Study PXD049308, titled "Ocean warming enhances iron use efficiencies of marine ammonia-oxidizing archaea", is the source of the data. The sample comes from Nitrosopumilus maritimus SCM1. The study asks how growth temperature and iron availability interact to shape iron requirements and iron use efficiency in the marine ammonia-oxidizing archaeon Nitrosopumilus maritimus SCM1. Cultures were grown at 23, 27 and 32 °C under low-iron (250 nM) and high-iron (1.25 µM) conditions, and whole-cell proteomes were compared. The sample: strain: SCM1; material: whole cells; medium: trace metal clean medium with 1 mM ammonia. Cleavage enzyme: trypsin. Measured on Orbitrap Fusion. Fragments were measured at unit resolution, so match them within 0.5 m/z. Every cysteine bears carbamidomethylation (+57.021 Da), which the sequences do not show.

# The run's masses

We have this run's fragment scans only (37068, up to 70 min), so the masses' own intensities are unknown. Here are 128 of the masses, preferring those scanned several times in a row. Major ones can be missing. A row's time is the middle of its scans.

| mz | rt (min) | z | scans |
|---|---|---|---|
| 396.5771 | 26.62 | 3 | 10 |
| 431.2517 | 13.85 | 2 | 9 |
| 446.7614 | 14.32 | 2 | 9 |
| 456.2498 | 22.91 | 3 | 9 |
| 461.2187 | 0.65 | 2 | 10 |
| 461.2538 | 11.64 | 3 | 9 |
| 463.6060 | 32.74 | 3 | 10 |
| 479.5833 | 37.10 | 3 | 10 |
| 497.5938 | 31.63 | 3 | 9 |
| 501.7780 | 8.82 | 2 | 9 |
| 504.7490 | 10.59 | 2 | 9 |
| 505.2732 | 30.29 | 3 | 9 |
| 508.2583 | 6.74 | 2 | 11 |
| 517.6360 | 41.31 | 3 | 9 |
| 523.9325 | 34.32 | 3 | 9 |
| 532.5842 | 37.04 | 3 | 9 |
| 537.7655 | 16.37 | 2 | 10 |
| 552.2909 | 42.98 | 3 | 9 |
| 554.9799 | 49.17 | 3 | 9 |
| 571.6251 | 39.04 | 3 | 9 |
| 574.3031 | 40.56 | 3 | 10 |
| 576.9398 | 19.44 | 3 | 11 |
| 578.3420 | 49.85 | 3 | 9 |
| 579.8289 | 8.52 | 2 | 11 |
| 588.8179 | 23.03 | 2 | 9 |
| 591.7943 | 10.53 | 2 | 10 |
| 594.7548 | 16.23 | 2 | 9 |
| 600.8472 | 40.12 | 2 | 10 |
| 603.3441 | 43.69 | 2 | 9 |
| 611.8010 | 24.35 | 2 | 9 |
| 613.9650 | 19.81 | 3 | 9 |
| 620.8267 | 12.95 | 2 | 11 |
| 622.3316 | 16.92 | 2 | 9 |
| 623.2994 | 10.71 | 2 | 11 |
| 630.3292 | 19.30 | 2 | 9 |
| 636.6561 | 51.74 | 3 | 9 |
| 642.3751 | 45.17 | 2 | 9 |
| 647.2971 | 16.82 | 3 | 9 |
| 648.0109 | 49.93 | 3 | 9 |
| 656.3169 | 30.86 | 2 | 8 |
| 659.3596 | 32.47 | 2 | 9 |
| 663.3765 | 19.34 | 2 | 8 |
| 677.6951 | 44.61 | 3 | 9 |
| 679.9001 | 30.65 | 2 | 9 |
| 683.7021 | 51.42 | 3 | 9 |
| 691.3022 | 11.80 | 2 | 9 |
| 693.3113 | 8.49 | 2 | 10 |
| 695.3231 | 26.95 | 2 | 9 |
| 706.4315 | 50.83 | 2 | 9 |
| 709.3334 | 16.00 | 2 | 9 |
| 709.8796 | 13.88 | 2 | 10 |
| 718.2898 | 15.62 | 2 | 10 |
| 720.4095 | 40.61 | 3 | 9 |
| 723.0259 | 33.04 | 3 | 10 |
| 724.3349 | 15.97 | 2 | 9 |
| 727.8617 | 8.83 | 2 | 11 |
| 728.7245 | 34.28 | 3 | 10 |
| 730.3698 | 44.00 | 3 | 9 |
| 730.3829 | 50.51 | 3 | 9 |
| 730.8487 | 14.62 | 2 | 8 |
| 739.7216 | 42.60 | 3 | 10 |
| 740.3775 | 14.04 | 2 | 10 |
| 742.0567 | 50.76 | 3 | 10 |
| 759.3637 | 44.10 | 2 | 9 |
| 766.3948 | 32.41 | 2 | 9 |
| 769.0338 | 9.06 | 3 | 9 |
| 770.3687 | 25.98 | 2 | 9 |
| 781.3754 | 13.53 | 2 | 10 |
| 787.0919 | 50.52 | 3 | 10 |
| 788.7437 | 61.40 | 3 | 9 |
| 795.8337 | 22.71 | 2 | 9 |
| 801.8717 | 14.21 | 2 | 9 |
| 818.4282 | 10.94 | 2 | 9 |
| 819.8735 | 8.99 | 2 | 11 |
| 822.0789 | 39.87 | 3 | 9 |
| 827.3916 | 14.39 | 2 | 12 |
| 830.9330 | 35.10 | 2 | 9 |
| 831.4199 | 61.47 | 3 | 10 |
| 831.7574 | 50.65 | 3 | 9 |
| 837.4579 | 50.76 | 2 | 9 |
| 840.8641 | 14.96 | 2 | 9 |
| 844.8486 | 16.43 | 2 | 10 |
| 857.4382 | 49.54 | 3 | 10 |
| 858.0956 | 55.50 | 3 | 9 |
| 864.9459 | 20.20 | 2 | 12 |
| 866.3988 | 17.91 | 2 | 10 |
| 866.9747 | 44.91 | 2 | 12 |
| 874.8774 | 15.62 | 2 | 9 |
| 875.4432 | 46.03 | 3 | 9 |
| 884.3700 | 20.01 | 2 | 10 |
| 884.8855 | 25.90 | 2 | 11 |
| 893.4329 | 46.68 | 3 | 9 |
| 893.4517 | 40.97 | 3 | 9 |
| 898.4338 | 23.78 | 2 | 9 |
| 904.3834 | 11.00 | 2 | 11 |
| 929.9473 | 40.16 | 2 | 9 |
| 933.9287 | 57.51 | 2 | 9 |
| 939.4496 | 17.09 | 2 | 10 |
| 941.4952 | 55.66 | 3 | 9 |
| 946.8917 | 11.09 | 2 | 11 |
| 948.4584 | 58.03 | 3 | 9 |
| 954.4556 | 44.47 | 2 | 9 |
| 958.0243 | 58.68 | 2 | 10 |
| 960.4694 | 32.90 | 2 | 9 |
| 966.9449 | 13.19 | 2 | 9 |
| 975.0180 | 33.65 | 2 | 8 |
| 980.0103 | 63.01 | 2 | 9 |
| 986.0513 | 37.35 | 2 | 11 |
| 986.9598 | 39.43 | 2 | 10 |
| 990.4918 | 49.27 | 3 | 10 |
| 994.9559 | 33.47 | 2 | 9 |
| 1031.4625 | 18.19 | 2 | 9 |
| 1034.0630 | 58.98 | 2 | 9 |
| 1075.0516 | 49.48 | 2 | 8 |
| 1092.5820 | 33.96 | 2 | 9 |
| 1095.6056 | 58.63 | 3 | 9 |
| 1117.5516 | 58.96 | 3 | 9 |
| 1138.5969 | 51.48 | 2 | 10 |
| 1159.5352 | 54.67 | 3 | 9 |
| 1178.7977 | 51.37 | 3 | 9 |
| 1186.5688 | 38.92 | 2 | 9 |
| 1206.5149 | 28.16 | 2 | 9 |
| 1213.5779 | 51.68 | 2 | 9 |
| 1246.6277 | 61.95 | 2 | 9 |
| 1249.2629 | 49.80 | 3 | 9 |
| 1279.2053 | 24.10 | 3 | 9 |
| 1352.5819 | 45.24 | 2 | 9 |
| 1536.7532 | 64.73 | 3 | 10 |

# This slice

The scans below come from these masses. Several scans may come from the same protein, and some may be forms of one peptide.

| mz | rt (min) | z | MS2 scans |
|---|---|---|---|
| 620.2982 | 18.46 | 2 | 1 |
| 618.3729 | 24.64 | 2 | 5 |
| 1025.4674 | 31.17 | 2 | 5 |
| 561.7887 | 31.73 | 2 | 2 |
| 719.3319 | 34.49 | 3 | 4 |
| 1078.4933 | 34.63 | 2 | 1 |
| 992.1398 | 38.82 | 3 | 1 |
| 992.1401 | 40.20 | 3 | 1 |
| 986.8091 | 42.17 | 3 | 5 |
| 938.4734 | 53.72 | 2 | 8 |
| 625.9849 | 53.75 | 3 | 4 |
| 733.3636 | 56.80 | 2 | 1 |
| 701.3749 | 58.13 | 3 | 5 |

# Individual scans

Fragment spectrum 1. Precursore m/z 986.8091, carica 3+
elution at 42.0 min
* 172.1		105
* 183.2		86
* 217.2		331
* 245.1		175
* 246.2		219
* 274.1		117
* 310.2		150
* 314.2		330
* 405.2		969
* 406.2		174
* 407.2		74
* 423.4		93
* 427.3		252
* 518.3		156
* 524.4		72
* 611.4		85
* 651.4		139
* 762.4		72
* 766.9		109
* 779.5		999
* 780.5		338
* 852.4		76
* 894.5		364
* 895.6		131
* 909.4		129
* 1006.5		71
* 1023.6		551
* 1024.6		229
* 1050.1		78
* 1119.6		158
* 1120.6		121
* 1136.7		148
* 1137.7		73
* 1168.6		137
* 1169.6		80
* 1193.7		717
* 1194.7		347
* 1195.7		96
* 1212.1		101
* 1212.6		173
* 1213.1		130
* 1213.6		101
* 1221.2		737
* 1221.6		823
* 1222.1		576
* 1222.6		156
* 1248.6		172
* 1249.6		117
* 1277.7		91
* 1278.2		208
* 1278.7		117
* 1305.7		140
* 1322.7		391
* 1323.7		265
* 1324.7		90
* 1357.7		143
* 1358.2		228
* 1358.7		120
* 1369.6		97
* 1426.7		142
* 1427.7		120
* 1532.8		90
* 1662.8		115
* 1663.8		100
Peak annotations: 779.5 = y7+, 405.2 = b3+, 1221.2 = y23++, 1193.7 = y11+, 1023.6 = y9+, 1322.7 = y12+, 894.5 = y8+, 1194.7 = y11+ isotope, 780.5 = y7+ isotope, 217.2 = a2+, 1323.7 = y12+ isotope, 1024.6 = y9+ isotope, 245.1 = b2+, 406.2 = b3+ isotope, 1119.6 = y10-NH3+, 518.3 = b4+, 310.2 = y2+, 1136.7 = y10+, 1357.7 = y25++, 1426.7 = b13+, 1305.7 = y12-NH3+, 1168.6 = b10+, 895.6 = y8+ isotope, 1120.6 = y10-NH3+ isotope, 1427.7 = b13+ isotope, 766.9 = y14++, 1212.1 = y23-H2O++, 1369.6 = b12+, 423.4 = y3+, 1277.7 = y24++, 1532.8 = y14+, 611.4 = y5+, 1169.6 = b10+ isotope, 1137.7 = y10+ isotope, 524.4 = y4+, 1006.5 = y9-NH3+
Likeliest peptide: MLCIPMDHGISNGPIEGLEDPASTIYK
Conf.: 0.99
Protein: 2-amino-3,7-dideoxy-D-threo-hept-6-ulosonate synthase (aroA', A9A236)

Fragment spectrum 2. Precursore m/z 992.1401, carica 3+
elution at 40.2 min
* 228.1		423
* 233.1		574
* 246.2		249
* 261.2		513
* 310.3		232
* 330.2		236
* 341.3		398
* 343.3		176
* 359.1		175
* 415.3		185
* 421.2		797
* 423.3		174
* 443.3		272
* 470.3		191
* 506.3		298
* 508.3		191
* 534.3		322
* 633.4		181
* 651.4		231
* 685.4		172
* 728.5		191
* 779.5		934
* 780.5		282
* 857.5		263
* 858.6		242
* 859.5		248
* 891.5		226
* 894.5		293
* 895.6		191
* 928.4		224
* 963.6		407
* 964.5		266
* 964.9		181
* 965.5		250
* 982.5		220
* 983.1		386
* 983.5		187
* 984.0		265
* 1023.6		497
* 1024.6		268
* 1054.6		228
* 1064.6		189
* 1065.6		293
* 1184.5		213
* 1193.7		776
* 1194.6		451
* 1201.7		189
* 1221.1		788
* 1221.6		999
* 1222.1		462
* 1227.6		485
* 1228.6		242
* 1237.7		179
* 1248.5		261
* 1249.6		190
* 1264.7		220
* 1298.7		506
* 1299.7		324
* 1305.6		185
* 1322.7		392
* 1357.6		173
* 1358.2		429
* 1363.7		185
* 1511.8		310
Relative to scan 1, the neutral mass is about 15.99 Da heavier. The peaks in common include that scan's y2+, y3+, y7+, y8+, y9+, y11+, y12+ and y23++. Shifted by that mass: that scan's b2+ to 261.2, b3+ to 421.2, b4+ to 534.3, b10+ to 1184.5.
Peak annotations: 779.5 = y7+, 421.2 = b3+, 1221.1 = y23++, 1193.7 = y11+, 233.1 = a2+, 261.2 = b2+, 1023.6 = y9+, 1194.6 = y11+ isotope, 1322.7 = y12+, 534.3 = b4+, 506.3 = a4+ or y4-H2O+, 894.5 = y8+, 780.5 = y7+ isotope, 1024.6 = y9+ isotope, 310.3 = y2+, 891.5 = b16++, 1184.5 = b10+, 895.6 = y8+ isotope, 1305.6 = y12-NH3+, 423.3 = y3+, 1357.6 = y25++ or a12+
Likeliest peptide: M[Oxidation]LCIPMDHGISNGPIEGLEDPASTIYK
Conf.: 0.90
Protein: 2-amino-3,7-dideoxy-D-threo-hept-6-ulosonate synthase (aroA', A9A236)

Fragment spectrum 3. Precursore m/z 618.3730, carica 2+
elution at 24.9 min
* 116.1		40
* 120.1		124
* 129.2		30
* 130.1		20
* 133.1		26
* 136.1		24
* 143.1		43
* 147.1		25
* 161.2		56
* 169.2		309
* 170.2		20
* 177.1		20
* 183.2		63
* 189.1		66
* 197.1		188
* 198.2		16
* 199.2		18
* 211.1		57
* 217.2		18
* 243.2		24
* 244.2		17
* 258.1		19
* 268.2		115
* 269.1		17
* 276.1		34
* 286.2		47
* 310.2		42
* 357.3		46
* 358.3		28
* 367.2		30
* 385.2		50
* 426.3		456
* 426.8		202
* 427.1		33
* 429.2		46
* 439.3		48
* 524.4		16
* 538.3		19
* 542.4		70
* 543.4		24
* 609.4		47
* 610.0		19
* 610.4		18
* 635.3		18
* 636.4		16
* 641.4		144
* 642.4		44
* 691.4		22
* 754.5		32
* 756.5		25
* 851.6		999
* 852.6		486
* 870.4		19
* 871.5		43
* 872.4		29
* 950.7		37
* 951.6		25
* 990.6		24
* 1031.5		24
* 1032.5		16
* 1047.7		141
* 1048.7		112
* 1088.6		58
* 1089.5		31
Peak annotations: 851.6 = y9+, 852.6 = y9+ isotope, 426.3 = y9++, 641.4 = y7+, 1047.7 = y11+, 268.2 = b3-H2O+, 1048.7 = y11+ isotope, 542.4 = y6+, 189.1 = b2+, 161.2 = a2+, 385.2 = b4+, 286.2 = b3+, 609.4 = precursor-H2O++, 429.2 = y5+, 357.3 = a4+, 642.4 = y7+ isotope, 950.7 = y10+, 754.5 = y8+, 367.2 = b4-H2O+, 129.2 = y1-H2O+, 358.3 = y4+, 147.1 = y1+, 951.6 = y10+ isotope, 543.4 = y6+ isotope, 258.1 = a3+
Likeliest peptide: STPVPIVIAGGPK
Conf.: 0.99
Protein: 2-amino-3,7-dideoxy-D-threo-hept-6-ulosonate synthase (aroA', A9A236)

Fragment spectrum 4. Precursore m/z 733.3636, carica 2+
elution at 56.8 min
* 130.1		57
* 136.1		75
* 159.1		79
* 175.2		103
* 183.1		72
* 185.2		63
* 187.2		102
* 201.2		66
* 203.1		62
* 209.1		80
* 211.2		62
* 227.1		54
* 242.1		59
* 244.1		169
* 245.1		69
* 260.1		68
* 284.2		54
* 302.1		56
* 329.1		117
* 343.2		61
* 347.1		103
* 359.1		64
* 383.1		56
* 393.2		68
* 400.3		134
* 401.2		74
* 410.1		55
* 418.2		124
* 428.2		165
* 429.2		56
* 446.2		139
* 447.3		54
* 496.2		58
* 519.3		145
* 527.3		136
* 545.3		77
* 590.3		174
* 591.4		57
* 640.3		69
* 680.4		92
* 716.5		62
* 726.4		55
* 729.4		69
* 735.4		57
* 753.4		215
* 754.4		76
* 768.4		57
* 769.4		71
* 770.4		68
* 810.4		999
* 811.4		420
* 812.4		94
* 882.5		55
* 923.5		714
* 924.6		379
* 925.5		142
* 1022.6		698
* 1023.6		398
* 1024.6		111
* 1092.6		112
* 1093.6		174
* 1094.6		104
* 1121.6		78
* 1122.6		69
Peak annotations: 244.1 = b2+, 418.2 = y3-NH3+, 347.1 = a3+, 175.2 = y1+, 680.4 = b6-H2O+, 136.1 = immonium Y, 769.4 = b7+, 768.4 = y6+, 882.5 = b8-H2O+
Likeliest peptide: WGMPLLAMMYPR
Conf.: 0.90
Protein: 2-amino-3,7-dideoxy-D-threo-hept-6-ulosonate synthase (aroA', A9A236)

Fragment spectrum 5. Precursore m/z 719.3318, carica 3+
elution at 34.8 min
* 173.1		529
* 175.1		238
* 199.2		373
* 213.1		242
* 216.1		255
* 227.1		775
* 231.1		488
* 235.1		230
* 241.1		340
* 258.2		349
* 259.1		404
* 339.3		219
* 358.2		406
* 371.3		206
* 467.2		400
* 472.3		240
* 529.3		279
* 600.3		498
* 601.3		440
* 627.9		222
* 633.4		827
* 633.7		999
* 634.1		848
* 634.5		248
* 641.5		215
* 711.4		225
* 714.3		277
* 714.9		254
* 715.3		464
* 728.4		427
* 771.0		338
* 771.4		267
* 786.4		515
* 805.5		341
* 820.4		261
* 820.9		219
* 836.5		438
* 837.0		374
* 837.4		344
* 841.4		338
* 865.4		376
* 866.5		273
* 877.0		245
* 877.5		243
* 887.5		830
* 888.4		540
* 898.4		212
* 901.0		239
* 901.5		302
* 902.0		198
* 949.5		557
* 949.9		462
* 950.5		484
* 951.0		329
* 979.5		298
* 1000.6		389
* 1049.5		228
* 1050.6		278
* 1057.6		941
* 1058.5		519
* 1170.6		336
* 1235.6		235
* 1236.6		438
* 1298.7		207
Peak annotations: 633.7 = y16+++, 1057.6 = y9+, 887.5 = y7+, 949.5 = y16++, 888.4 = y7+ isotope, 1058.5 = y9+ isotope, 786.4 = y6+, 600.3 = y4+, 231.1 = a2+, 715.3 = y5+, 836.5 = y14++, 358.2 = y5++, 259.1 = b2+, 467.2 = b4-H2O+, 1000.6 = y8+, 241.1 = b2-H2O+, 771.0 = y13++, 1170.6 = y10+, 529.3 = y9++, 714.3 = y12++, 472.3 = y3+, 901.0 = y15++, 175.1 = y1+, 711.4 = b6-H2O+, 1298.7 = y11+
Likeliest peptide: EEPEMLEQLGLTADQCHR
Conf.: 0.99
Protein: 2-amino-3,7-dideoxy-D-threo-hept-6-ulosonate synthase (aroA', A9A236)

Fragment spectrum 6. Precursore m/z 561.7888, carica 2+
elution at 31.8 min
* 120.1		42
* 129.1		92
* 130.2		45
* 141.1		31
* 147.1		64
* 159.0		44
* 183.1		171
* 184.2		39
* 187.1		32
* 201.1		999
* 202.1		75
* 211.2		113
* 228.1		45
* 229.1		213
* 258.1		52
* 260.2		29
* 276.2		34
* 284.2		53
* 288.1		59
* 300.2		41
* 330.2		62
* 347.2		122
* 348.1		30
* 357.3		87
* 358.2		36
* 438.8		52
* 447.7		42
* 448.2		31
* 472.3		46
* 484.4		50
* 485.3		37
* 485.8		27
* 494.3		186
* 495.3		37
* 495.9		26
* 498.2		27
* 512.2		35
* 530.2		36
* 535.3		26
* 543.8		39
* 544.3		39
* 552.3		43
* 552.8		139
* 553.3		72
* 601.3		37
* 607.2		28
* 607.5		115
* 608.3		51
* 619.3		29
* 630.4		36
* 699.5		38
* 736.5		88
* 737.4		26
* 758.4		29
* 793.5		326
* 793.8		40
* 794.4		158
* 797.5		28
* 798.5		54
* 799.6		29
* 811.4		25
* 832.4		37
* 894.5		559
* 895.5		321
Peak annotations: 201.1 = a2+, 894.5 = y8+, 793.5 = y7+, 895.5 = y8+ isotope, 229.1 = b2+, 494.3 = y4+, 552.8 = precursor-H2O++, 347.2 = y3+, 607.5 = y5+, 211.2 = b2-H2O+, 129.1 = y1-H2O+, 736.5 = y6+, 147.1 = y1+, 258.1 = y2-H2O+, 608.3 = y5+ isotope, 120.1 = immonium F, 495.3 = y4+ isotope, 276.2 = y2+, 758.4 = b7-H2O+, 498.2 = b5-H2O+, 737.4 = y6+ isotope
Likeliest peptide: DLTGELFAEK
Conf.: 0.99
Protein: NAD(P)H-hydrate epimerase (nnrE, A9A432)

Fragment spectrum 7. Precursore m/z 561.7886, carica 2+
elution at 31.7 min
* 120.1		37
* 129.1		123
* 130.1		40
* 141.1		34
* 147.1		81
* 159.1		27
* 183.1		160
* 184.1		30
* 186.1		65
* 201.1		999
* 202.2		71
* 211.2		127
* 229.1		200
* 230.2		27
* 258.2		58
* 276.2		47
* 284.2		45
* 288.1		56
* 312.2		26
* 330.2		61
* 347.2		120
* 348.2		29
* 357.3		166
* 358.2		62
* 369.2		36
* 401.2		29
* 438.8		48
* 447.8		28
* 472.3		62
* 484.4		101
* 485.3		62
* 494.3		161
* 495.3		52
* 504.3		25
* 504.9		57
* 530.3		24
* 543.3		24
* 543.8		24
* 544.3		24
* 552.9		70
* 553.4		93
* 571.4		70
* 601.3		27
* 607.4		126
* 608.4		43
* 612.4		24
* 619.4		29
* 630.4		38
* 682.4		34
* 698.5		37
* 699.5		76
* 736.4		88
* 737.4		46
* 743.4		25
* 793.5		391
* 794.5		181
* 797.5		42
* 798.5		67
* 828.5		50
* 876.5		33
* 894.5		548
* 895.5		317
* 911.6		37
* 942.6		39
The same precursor as scan 6 and at about the same time. Recurring here: that scan's y1+, y2+, y3+, y4+, y5+, y6+, y7+ and y8+.
Peak annotations: 201.1 = a2+, 894.5 = y8+, 793.5 = y7+, 895.5 = y8+ isotope, 229.1 = b2+, 794.5 = y7+ isotope, 494.3 = y4+, 211.2 = b2-H2O+, 607.4 = y5+, 129.1 = y1-H2O+, 347.2 = y3+, 736.4 = y6+, 147.1 = y1+, 552.9 = precursor-H2O++, 258.2 = y2-H2O+, 495.3 = y4+ isotope, 276.2 = y2+, 737.4 = y6+ isotope, 608.4 = y5+ isotope, 120.1 = immonium F, 369.2 = b4-H2O+, 876.5 = y8-H2O+, 447.8 = y8++, 312.2 = b3-H2O+, 504.3 = y9++
Likeliest peptide: DLTGELFAEK
Conf.: 0.99
Protein: NAD(P)H-hydrate epimerase (nnrE, A9A432)

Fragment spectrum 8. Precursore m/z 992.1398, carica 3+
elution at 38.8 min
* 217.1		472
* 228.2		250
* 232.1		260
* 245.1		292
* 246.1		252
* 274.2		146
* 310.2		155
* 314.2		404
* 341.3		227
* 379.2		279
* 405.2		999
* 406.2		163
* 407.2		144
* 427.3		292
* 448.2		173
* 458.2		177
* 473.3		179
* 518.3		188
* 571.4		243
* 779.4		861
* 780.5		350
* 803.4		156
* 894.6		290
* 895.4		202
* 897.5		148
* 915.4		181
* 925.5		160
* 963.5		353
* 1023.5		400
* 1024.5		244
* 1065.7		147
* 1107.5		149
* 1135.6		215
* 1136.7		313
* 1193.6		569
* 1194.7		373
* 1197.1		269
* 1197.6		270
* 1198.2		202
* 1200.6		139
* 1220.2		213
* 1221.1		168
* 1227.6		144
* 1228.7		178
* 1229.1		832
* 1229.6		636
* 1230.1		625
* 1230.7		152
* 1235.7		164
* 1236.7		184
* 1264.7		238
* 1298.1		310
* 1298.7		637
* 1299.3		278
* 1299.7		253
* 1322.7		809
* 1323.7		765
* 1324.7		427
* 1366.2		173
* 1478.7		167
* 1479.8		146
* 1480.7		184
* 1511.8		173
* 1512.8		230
The same precursor as scan 2. A modification may sit on another residue here, which would move the fragments between the two sites. Shared peaks include that scan's y2+, y7+, y8+, y9+, y11+ and y12+.
Peak annotations: 405.2 = b3+, 779.4 = y7+, 1229.1 = y23++, 1322.7 = y12+, 1323.7 = y12+ isotope, 1193.6 = y11+, 217.1 = a2+, 1023.5 = y9+, 1194.7 = y11+ isotope, 780.5 = y7+ isotope, 1136.7 = y10+, 245.1 = b2+, 894.6 = y8+, 1024.5 = y9+ isotope, 1220.2 = y23-H2O++, 518.3 = b4+, 310.2 = y2+
Likeliest peptide: MLCIPM[Oxidation]DHGISNGPIEGLEDPASTIYK
Conf.: 0.90
Protein: 2-amino-3,7-dideoxy-D-threo-hept-6-ulosonate synthase (aroA', A9A236)

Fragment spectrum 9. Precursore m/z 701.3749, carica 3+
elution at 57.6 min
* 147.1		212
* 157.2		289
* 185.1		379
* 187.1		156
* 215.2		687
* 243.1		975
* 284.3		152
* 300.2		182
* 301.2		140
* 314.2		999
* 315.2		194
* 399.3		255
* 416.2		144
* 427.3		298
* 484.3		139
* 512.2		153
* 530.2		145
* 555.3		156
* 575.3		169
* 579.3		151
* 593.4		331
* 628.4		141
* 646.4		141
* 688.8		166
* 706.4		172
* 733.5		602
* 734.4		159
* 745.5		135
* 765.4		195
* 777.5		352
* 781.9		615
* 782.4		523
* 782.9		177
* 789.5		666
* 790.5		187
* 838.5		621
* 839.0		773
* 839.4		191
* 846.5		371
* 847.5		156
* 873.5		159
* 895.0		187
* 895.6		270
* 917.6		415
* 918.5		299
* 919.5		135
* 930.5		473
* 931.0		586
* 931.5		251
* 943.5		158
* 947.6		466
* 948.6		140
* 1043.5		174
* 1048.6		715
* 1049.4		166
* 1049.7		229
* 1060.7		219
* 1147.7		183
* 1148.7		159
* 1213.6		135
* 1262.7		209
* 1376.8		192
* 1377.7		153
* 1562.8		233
Peak annotations: 314.2 = b3+, 243.1 = b2+, 1048.6 = y9+, 215.2 = a2+, 838.5 = y15++, 781.9 = y14++, 733.5 = y6+, 931.0 = y17++, 917.6 = y8+, 846.5 = y7+, 593.4 = b11++, 918.5 = y8+ isotope, 427.3 = b4+, 399.3 = a4+, 1562.8 = y14+, 147.1 = y1+, 1262.7 = y11+, 1376.8 = y12+, 895.0 = y16++, 1147.7 = y10+, 1049.4 = y9+ isotope, 688.8 = y12++, 1148.7 = y10+ isotope, 734.4 = y6+ isotope, 847.5 = y7+ isotope, 1377.7 = y12+ isotope, 579.3 = b6-H2O+, 628.4 = y5-H2O+, 646.4 = y5+
Likeliest peptide: IEAILGENDVMAISEELKK
Conf.: 0.99
Protein: Nitrogen regulatory protein P-II (Nmar_0587, A9A354)

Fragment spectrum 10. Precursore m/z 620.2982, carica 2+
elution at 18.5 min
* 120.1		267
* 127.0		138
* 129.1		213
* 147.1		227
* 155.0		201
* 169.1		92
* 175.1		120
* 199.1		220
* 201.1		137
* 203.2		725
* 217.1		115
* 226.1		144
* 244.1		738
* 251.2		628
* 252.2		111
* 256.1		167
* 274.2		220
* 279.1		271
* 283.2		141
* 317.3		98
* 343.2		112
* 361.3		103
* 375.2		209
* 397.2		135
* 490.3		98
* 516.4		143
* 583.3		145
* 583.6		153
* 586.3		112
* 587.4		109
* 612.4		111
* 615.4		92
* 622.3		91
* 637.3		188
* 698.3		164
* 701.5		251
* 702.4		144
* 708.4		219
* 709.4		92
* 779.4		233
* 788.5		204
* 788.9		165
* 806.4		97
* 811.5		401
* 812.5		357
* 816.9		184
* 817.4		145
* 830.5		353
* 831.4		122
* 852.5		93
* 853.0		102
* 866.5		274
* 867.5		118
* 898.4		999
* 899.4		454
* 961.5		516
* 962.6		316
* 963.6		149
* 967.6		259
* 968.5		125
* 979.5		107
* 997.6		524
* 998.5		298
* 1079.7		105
Peak annotations: 251.2 = a2+, 961.5 = y10+, 830.5 = y9+, 962.6 = y10+ isotope, 279.1 = b2+, 701.5 = y8+, 147.1 = y1+, 129.1 = y1-H2O+, 702.4 = y8+ isotope, 516.4 = y6+, 831.4 = y9+ isotope, 317.3 = y3+
Likeliest peptide: FMMENAGAAAVK
Conf.: 0.99
Protein: NAD(P)H-hydrate epimerase (nnrE, A9A432)

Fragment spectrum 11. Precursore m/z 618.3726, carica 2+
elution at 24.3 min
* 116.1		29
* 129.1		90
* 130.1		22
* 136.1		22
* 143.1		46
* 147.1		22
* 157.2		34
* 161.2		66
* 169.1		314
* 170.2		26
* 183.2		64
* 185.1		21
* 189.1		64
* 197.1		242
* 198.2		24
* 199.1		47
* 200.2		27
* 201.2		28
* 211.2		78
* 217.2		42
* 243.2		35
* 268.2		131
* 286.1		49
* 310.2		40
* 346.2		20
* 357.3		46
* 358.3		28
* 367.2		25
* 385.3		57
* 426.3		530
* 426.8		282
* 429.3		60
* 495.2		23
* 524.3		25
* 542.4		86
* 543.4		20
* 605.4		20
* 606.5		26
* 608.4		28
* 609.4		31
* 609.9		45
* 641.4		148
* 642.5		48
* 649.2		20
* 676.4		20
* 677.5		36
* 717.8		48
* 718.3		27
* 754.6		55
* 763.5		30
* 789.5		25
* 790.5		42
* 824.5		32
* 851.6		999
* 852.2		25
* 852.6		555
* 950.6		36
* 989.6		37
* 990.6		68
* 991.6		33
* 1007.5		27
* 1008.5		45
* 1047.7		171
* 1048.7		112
The same precursor as scan 3. The peaks in common include that scan's y5+, y6+, y7+, y8+, y9+, y9++, y10+ and y11+.
Peak annotations: 851.6 = y9+, 426.3 = y9++, 1047.7 = y11+, 641.4 = y7+, 268.2 = b3-H2O+, 1048.7 = y11+ isotope, 129.1 = y1-H2O+, 542.4 = y6+, 161.2 = a2+, 189.1 = b2+, 429.3 = y5+, 385.3 = b4+, 754.6 = y8+, 286.1 = b3+, 642.5 = y7+ isotope, 357.3 = a4+, 950.6 = y10+, 609.4 = precursor-H2O++, 367.2 = b4-H2O+, 789.5 = b8-H2O+, 147.1 = y1+, 676.4 = b7-H2O+, 543.4 = y6+ isotope
Likeliest peptide: STPVPIVIAGGPK
Conf.: 0.99
Protein: 2-amino-3,7-dideoxy-D-threo-hept-6-ulosonate synthase (aroA', A9A236)

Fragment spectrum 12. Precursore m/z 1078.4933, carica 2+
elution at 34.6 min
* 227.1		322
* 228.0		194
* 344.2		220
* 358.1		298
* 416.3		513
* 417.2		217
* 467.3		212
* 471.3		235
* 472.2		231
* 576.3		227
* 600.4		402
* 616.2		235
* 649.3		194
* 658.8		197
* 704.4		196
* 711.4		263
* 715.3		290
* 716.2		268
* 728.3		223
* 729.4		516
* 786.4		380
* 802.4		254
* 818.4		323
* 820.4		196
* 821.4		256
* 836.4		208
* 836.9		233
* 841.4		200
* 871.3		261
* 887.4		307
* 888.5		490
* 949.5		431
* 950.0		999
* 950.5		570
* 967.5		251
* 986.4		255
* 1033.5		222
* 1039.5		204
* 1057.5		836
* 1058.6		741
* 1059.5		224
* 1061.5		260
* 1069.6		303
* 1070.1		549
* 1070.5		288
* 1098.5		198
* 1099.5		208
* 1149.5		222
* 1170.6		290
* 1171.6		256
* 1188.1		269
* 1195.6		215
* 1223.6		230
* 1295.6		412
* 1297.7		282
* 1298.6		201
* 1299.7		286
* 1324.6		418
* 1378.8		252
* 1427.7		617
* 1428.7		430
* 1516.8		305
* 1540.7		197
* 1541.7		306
The same neutral mass as scan 5, in a different charge state and at about the same time. Shared peaks include that scan's y4+, y5+, y6+, y7+, y9+, y10+, y14++ and y16++.
Peak annotations: 1057.5 = y9+, 1427.7 = y12+, 729.4 = b6+, 949.5 = y16++, 1428.7 = y12+ isotope, 600.4 = y4+, 786.4 = y6+, 887.4 = y7+, 1069.6 = precursor-H2O++, 715.3 = y5+, 1170.6 = y10+, 711.4 = b6-H2O+, 1171.6 = y10+ isotope, 986.4 = b8+, 616.2 = b5+, 467.3 = b4-H2O+, 1099.5 = b9+, 836.4 = y14++, 1039.5 = y9-H2O+, 841.4 = b7-NH3+, 1540.7 = y13+
Likeliest peptide: EEPEMLEQLGLTADQCHR
Conf.: 0.99
Protein: 2-amino-3,7-dideoxy-D-threo-hept-6-ulosonate synthase (aroA', A9A236)

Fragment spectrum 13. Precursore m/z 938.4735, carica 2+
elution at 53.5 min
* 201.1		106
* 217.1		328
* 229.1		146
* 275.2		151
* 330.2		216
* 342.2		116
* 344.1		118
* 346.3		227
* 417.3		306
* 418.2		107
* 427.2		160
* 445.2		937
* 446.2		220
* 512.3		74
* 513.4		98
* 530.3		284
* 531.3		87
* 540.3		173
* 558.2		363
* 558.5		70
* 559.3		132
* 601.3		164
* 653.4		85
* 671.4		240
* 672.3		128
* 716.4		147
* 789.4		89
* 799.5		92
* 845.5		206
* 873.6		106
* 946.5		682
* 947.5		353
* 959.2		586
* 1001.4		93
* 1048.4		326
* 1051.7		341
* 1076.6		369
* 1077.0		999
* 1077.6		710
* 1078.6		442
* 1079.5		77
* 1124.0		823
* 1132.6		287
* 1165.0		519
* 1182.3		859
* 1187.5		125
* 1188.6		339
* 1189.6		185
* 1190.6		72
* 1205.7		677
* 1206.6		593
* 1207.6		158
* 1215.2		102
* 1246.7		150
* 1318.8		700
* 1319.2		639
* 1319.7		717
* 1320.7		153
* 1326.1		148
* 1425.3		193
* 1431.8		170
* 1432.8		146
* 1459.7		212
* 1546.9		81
Peak annotations: 445.2 = b4+, 1077.6 = y11+, 1318.8 = y13+, 946.5 = y10+, 1205.7 = y12+, 1206.6 = y12+ isotope, 1078.6 = y11+ isotope, 558.2 = b5+, 947.5 = y10+ isotope, 1188.6 = y12-NH3+, 217.1 = b2+, 417.3 = y5+, 1132.6 = a10+, 530.3 = y6+ or a5+, 671.4 = b6+, 346.3 = y4+, 446.2 = b4+ isotope, 330.2 = b3+, 1459.7 = b13+, 845.5 = y9+, 1189.6 = y12-NH3+ isotope, 540.3 = b5-H2O+, 1431.8 = y14+, 601.3 = y7+, 427.2 = b4-H2O+, 275.2 = y3+, 716.4 = y8+, 1432.8 = y14+ isotope, 672.3 = b6+ isotope, 1187.5 = y12-H2O+, 418.2 = y5+ isotope, 201.1 = y2-NH3+, 513.4 = y6-NH3+, 799.5 = b7+, 653.4 = b6-H2O+, 1546.9 = y15+, 512.3 = y6-H2O+
Likeliest peptide: TDLDILQMTEDAIAAGAK
Conf.: 0.99
Protein: 2-amino-3,7-dideoxy-D-threo-hept-6-ulosonate synthase (aroA', A9A236)

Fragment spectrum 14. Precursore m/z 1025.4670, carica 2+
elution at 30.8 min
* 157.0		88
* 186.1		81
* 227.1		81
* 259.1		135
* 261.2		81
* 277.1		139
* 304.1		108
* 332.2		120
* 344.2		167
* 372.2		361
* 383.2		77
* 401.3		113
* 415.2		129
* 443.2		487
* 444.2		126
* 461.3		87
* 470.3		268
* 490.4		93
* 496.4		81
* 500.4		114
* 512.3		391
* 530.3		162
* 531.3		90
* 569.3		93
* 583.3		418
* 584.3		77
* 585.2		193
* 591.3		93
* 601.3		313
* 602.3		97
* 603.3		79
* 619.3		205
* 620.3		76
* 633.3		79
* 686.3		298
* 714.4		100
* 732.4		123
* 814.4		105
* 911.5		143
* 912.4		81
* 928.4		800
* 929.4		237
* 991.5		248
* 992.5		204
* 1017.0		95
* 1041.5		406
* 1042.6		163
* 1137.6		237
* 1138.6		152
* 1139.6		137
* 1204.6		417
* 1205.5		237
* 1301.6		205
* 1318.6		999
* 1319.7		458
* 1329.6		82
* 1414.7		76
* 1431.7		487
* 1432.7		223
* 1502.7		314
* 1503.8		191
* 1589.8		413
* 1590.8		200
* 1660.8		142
Peak annotations: 1318.6 = y10+, 928.4 = y7+, 1431.7 = y11+, 443.2 = b4-H2O+, 1319.7 = y10+ isotope, 1204.6 = y9+, 1589.8 = y13+, 1041.5 = y8+, 512.3 = y8-H2O++, 372.2 = b3-H2O+, 1502.7 = y12+, 601.3 = b6-H2O+, 686.3 = y5+, 470.3 = y3+, 991.5 = b9-H2O+, 929.4 = y7+ isotope, 1205.5 = y9+ isotope, 1432.7 = y11+ isotope, 619.3 = b6+, 1301.6 = y10-NH3+, 1590.8 = y13+ isotope, 585.2 = y4+, 1503.8 = y12+ isotope, 1042.6 = y8+ isotope, 530.3 = b5-H2O+, 911.5 = y7-NH3+, 1660.8 = y14+, 444.2 = b4-H2O+ isotope, 732.4 = b7+, 814.4 = y6+, 714.4 = b7-H2O+, 602.3 = b6-H2O+ isotope, 591.3 = a6+, 461.3 = b4+, 227.1 = b2+, 912.4 = y7-NH3+ isotope, 1414.7 = y11-NH3+, 620.3 = b6+ isotope
Likeliest peptide: EPYASAINYINQTDCYK
Conf.: 0.99
Protein: NAD(P)H-hydrate epimerase (nnrE, A9A432)

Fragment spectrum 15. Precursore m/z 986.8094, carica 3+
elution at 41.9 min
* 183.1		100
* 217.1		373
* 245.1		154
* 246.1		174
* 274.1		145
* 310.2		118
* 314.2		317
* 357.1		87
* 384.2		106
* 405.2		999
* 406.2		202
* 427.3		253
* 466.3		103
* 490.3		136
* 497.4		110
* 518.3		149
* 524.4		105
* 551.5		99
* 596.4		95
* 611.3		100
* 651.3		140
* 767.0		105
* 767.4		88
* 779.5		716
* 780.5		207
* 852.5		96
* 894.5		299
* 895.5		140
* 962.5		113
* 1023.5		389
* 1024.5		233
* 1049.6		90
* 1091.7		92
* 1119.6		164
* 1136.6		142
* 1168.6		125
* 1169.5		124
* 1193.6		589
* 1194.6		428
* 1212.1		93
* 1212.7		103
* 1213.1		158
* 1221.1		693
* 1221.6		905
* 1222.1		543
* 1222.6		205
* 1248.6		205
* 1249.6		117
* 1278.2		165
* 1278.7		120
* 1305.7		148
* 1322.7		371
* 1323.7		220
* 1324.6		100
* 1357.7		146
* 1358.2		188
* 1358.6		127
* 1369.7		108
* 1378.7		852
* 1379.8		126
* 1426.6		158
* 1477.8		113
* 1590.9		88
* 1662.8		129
The same precursor as scan 1 and at about the same time. The peaks in common include scan 1's y8+, y9+, y10+, y11+, y12+, y14++, y23++ and y25++.
Peak annotations: 405.2 = b3+, 779.5 = y7+, 1221.1 = y23++, 1193.6 = y11+, 1194.6 = y11+ isotope, 1023.5 = y9+, 217.1 = a2+, 1322.7 = y12+, 894.5 = y8+, 1024.5 = y9+ isotope, 1323.7 = y12+ isotope, 780.5 = y7+ isotope, 406.2 = b3+ isotope, 1119.6 = y10-NH3+, 1426.6 = b13+, 245.1 = b2+, 518.3 = b4+, 1305.7 = y12-NH3+, 1357.7 = y25++, 1136.6 = y10+, 895.5 = y8+ isotope, 490.3 = a4+, 1168.6 = b10+, 310.2 = y2+, 1369.7 = b12+, 524.4 = y4+, 767.0 = y14++, 611.3 = y5+, 852.5 = y16++, 1212.1 = y23-H2O++, 1049.6 = y20++
Likeliest peptide: MLCIPMDHGISNGPIEGLEDPASTIYK
Conf.: 0.99
Protein: 2-amino-3,7-dideoxy-D-threo-hept-6-ulosonate synthase (aroA', A9A236)

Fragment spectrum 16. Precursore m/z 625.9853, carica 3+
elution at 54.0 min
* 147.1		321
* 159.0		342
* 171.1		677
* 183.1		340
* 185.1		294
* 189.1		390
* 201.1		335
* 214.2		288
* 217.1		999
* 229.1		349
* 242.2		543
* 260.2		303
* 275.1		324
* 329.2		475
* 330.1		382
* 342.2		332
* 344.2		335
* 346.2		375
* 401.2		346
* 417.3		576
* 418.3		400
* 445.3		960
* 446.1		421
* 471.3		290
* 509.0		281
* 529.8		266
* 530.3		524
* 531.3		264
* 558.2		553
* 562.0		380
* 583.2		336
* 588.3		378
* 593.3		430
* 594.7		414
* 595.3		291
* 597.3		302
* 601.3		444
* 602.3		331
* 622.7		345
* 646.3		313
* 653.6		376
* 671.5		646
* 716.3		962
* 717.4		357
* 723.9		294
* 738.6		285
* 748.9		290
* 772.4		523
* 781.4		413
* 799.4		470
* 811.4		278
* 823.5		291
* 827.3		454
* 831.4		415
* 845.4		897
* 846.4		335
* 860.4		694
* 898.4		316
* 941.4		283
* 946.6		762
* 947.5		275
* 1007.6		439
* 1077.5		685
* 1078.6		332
Same neutral mass as scan 13, in a different charge state and at about the same time. Recurring here: that scan's y3+, y4+, y5+, y7+, y8+, y9+, y10+ and y11+.
Peak annotations: 217.1 = b2+, 716.3 = y8+, 445.3 = b4+, 845.4 = y9+, 946.6 = y10+, 1077.5 = y11+, 417.3 = y5+, 558.2 = b5+, 530.3 = y6+, 799.4 = b7+, 601.3 = y7+, 189.1 = a2+, 346.2 = y4+, 717.4 = y8+ isotope, 846.4 = y9+ isotope, 1078.6 = y11+ isotope, 275.1 = y3+, 147.1 = y1+, 947.5 = y10+ isotope
Likeliest peptide: TDLDILQMTEDAIAAGAK
Conf.: 0.99
Protein: 2-amino-3,7-dideoxy-D-threo-hept-6-ulosonate synthase (aroA', A9A236)

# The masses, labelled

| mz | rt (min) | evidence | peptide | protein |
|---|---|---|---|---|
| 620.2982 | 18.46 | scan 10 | FMMENAGAAAVK | nnrE |
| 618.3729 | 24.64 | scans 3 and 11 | STPVPIVIAGGPK | aroA' |
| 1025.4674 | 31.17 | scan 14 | EPYASAINYINQTDCYK | nnrE |
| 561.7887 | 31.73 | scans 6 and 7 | DLTGELFAEK | nnrE |
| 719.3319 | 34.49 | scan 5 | EEPEMLEQLGLTADQCHR | aroA' |
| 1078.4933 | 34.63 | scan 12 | EEPEMLEQLGLTADQCHR | aroA' |
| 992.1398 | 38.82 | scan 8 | MLCIPM[Oxidation]DHGISNGPIEGLEDPASTIYK | aroA' |
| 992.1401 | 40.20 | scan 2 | M[Oxidation]LCIPMDHGISNGPIEGLEDPASTIYK | aroA' |
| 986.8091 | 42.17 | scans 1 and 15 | MLCIPMDHGISNGPIEGLEDPASTIYK | aroA' |
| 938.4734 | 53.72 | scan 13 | TDLDILQMTEDAIAAGAK | aroA' |
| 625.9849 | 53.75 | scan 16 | TDLDILQMTEDAIAAGAK | aroA' |
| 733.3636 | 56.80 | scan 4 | WGMPLLAMMYPR | aroA' |
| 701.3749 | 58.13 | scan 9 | IEAILGENDVMAISEELKK | Nitrogen regulatory protein P-II (A9A354) |

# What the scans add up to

- Scans 1, 2, 3, 4, 5, 8, 11, 12, 13, 15 and 16: 5 peptides of 2-amino-3,7-dideoxy-D-threo-hept-6-ulosonate synthase (aroA', A9A236). These scans cover residues 18-44, 115-144, 189-201 and 204-221 of its 260 residues.
- Scans 6, 7, 10 and 14: 3 peptides of NAD(P)H-hydrate epimerase (nnrE, A9A432). These scans cover residues 24-35, 137-153 and 194-203 of its 215 residues.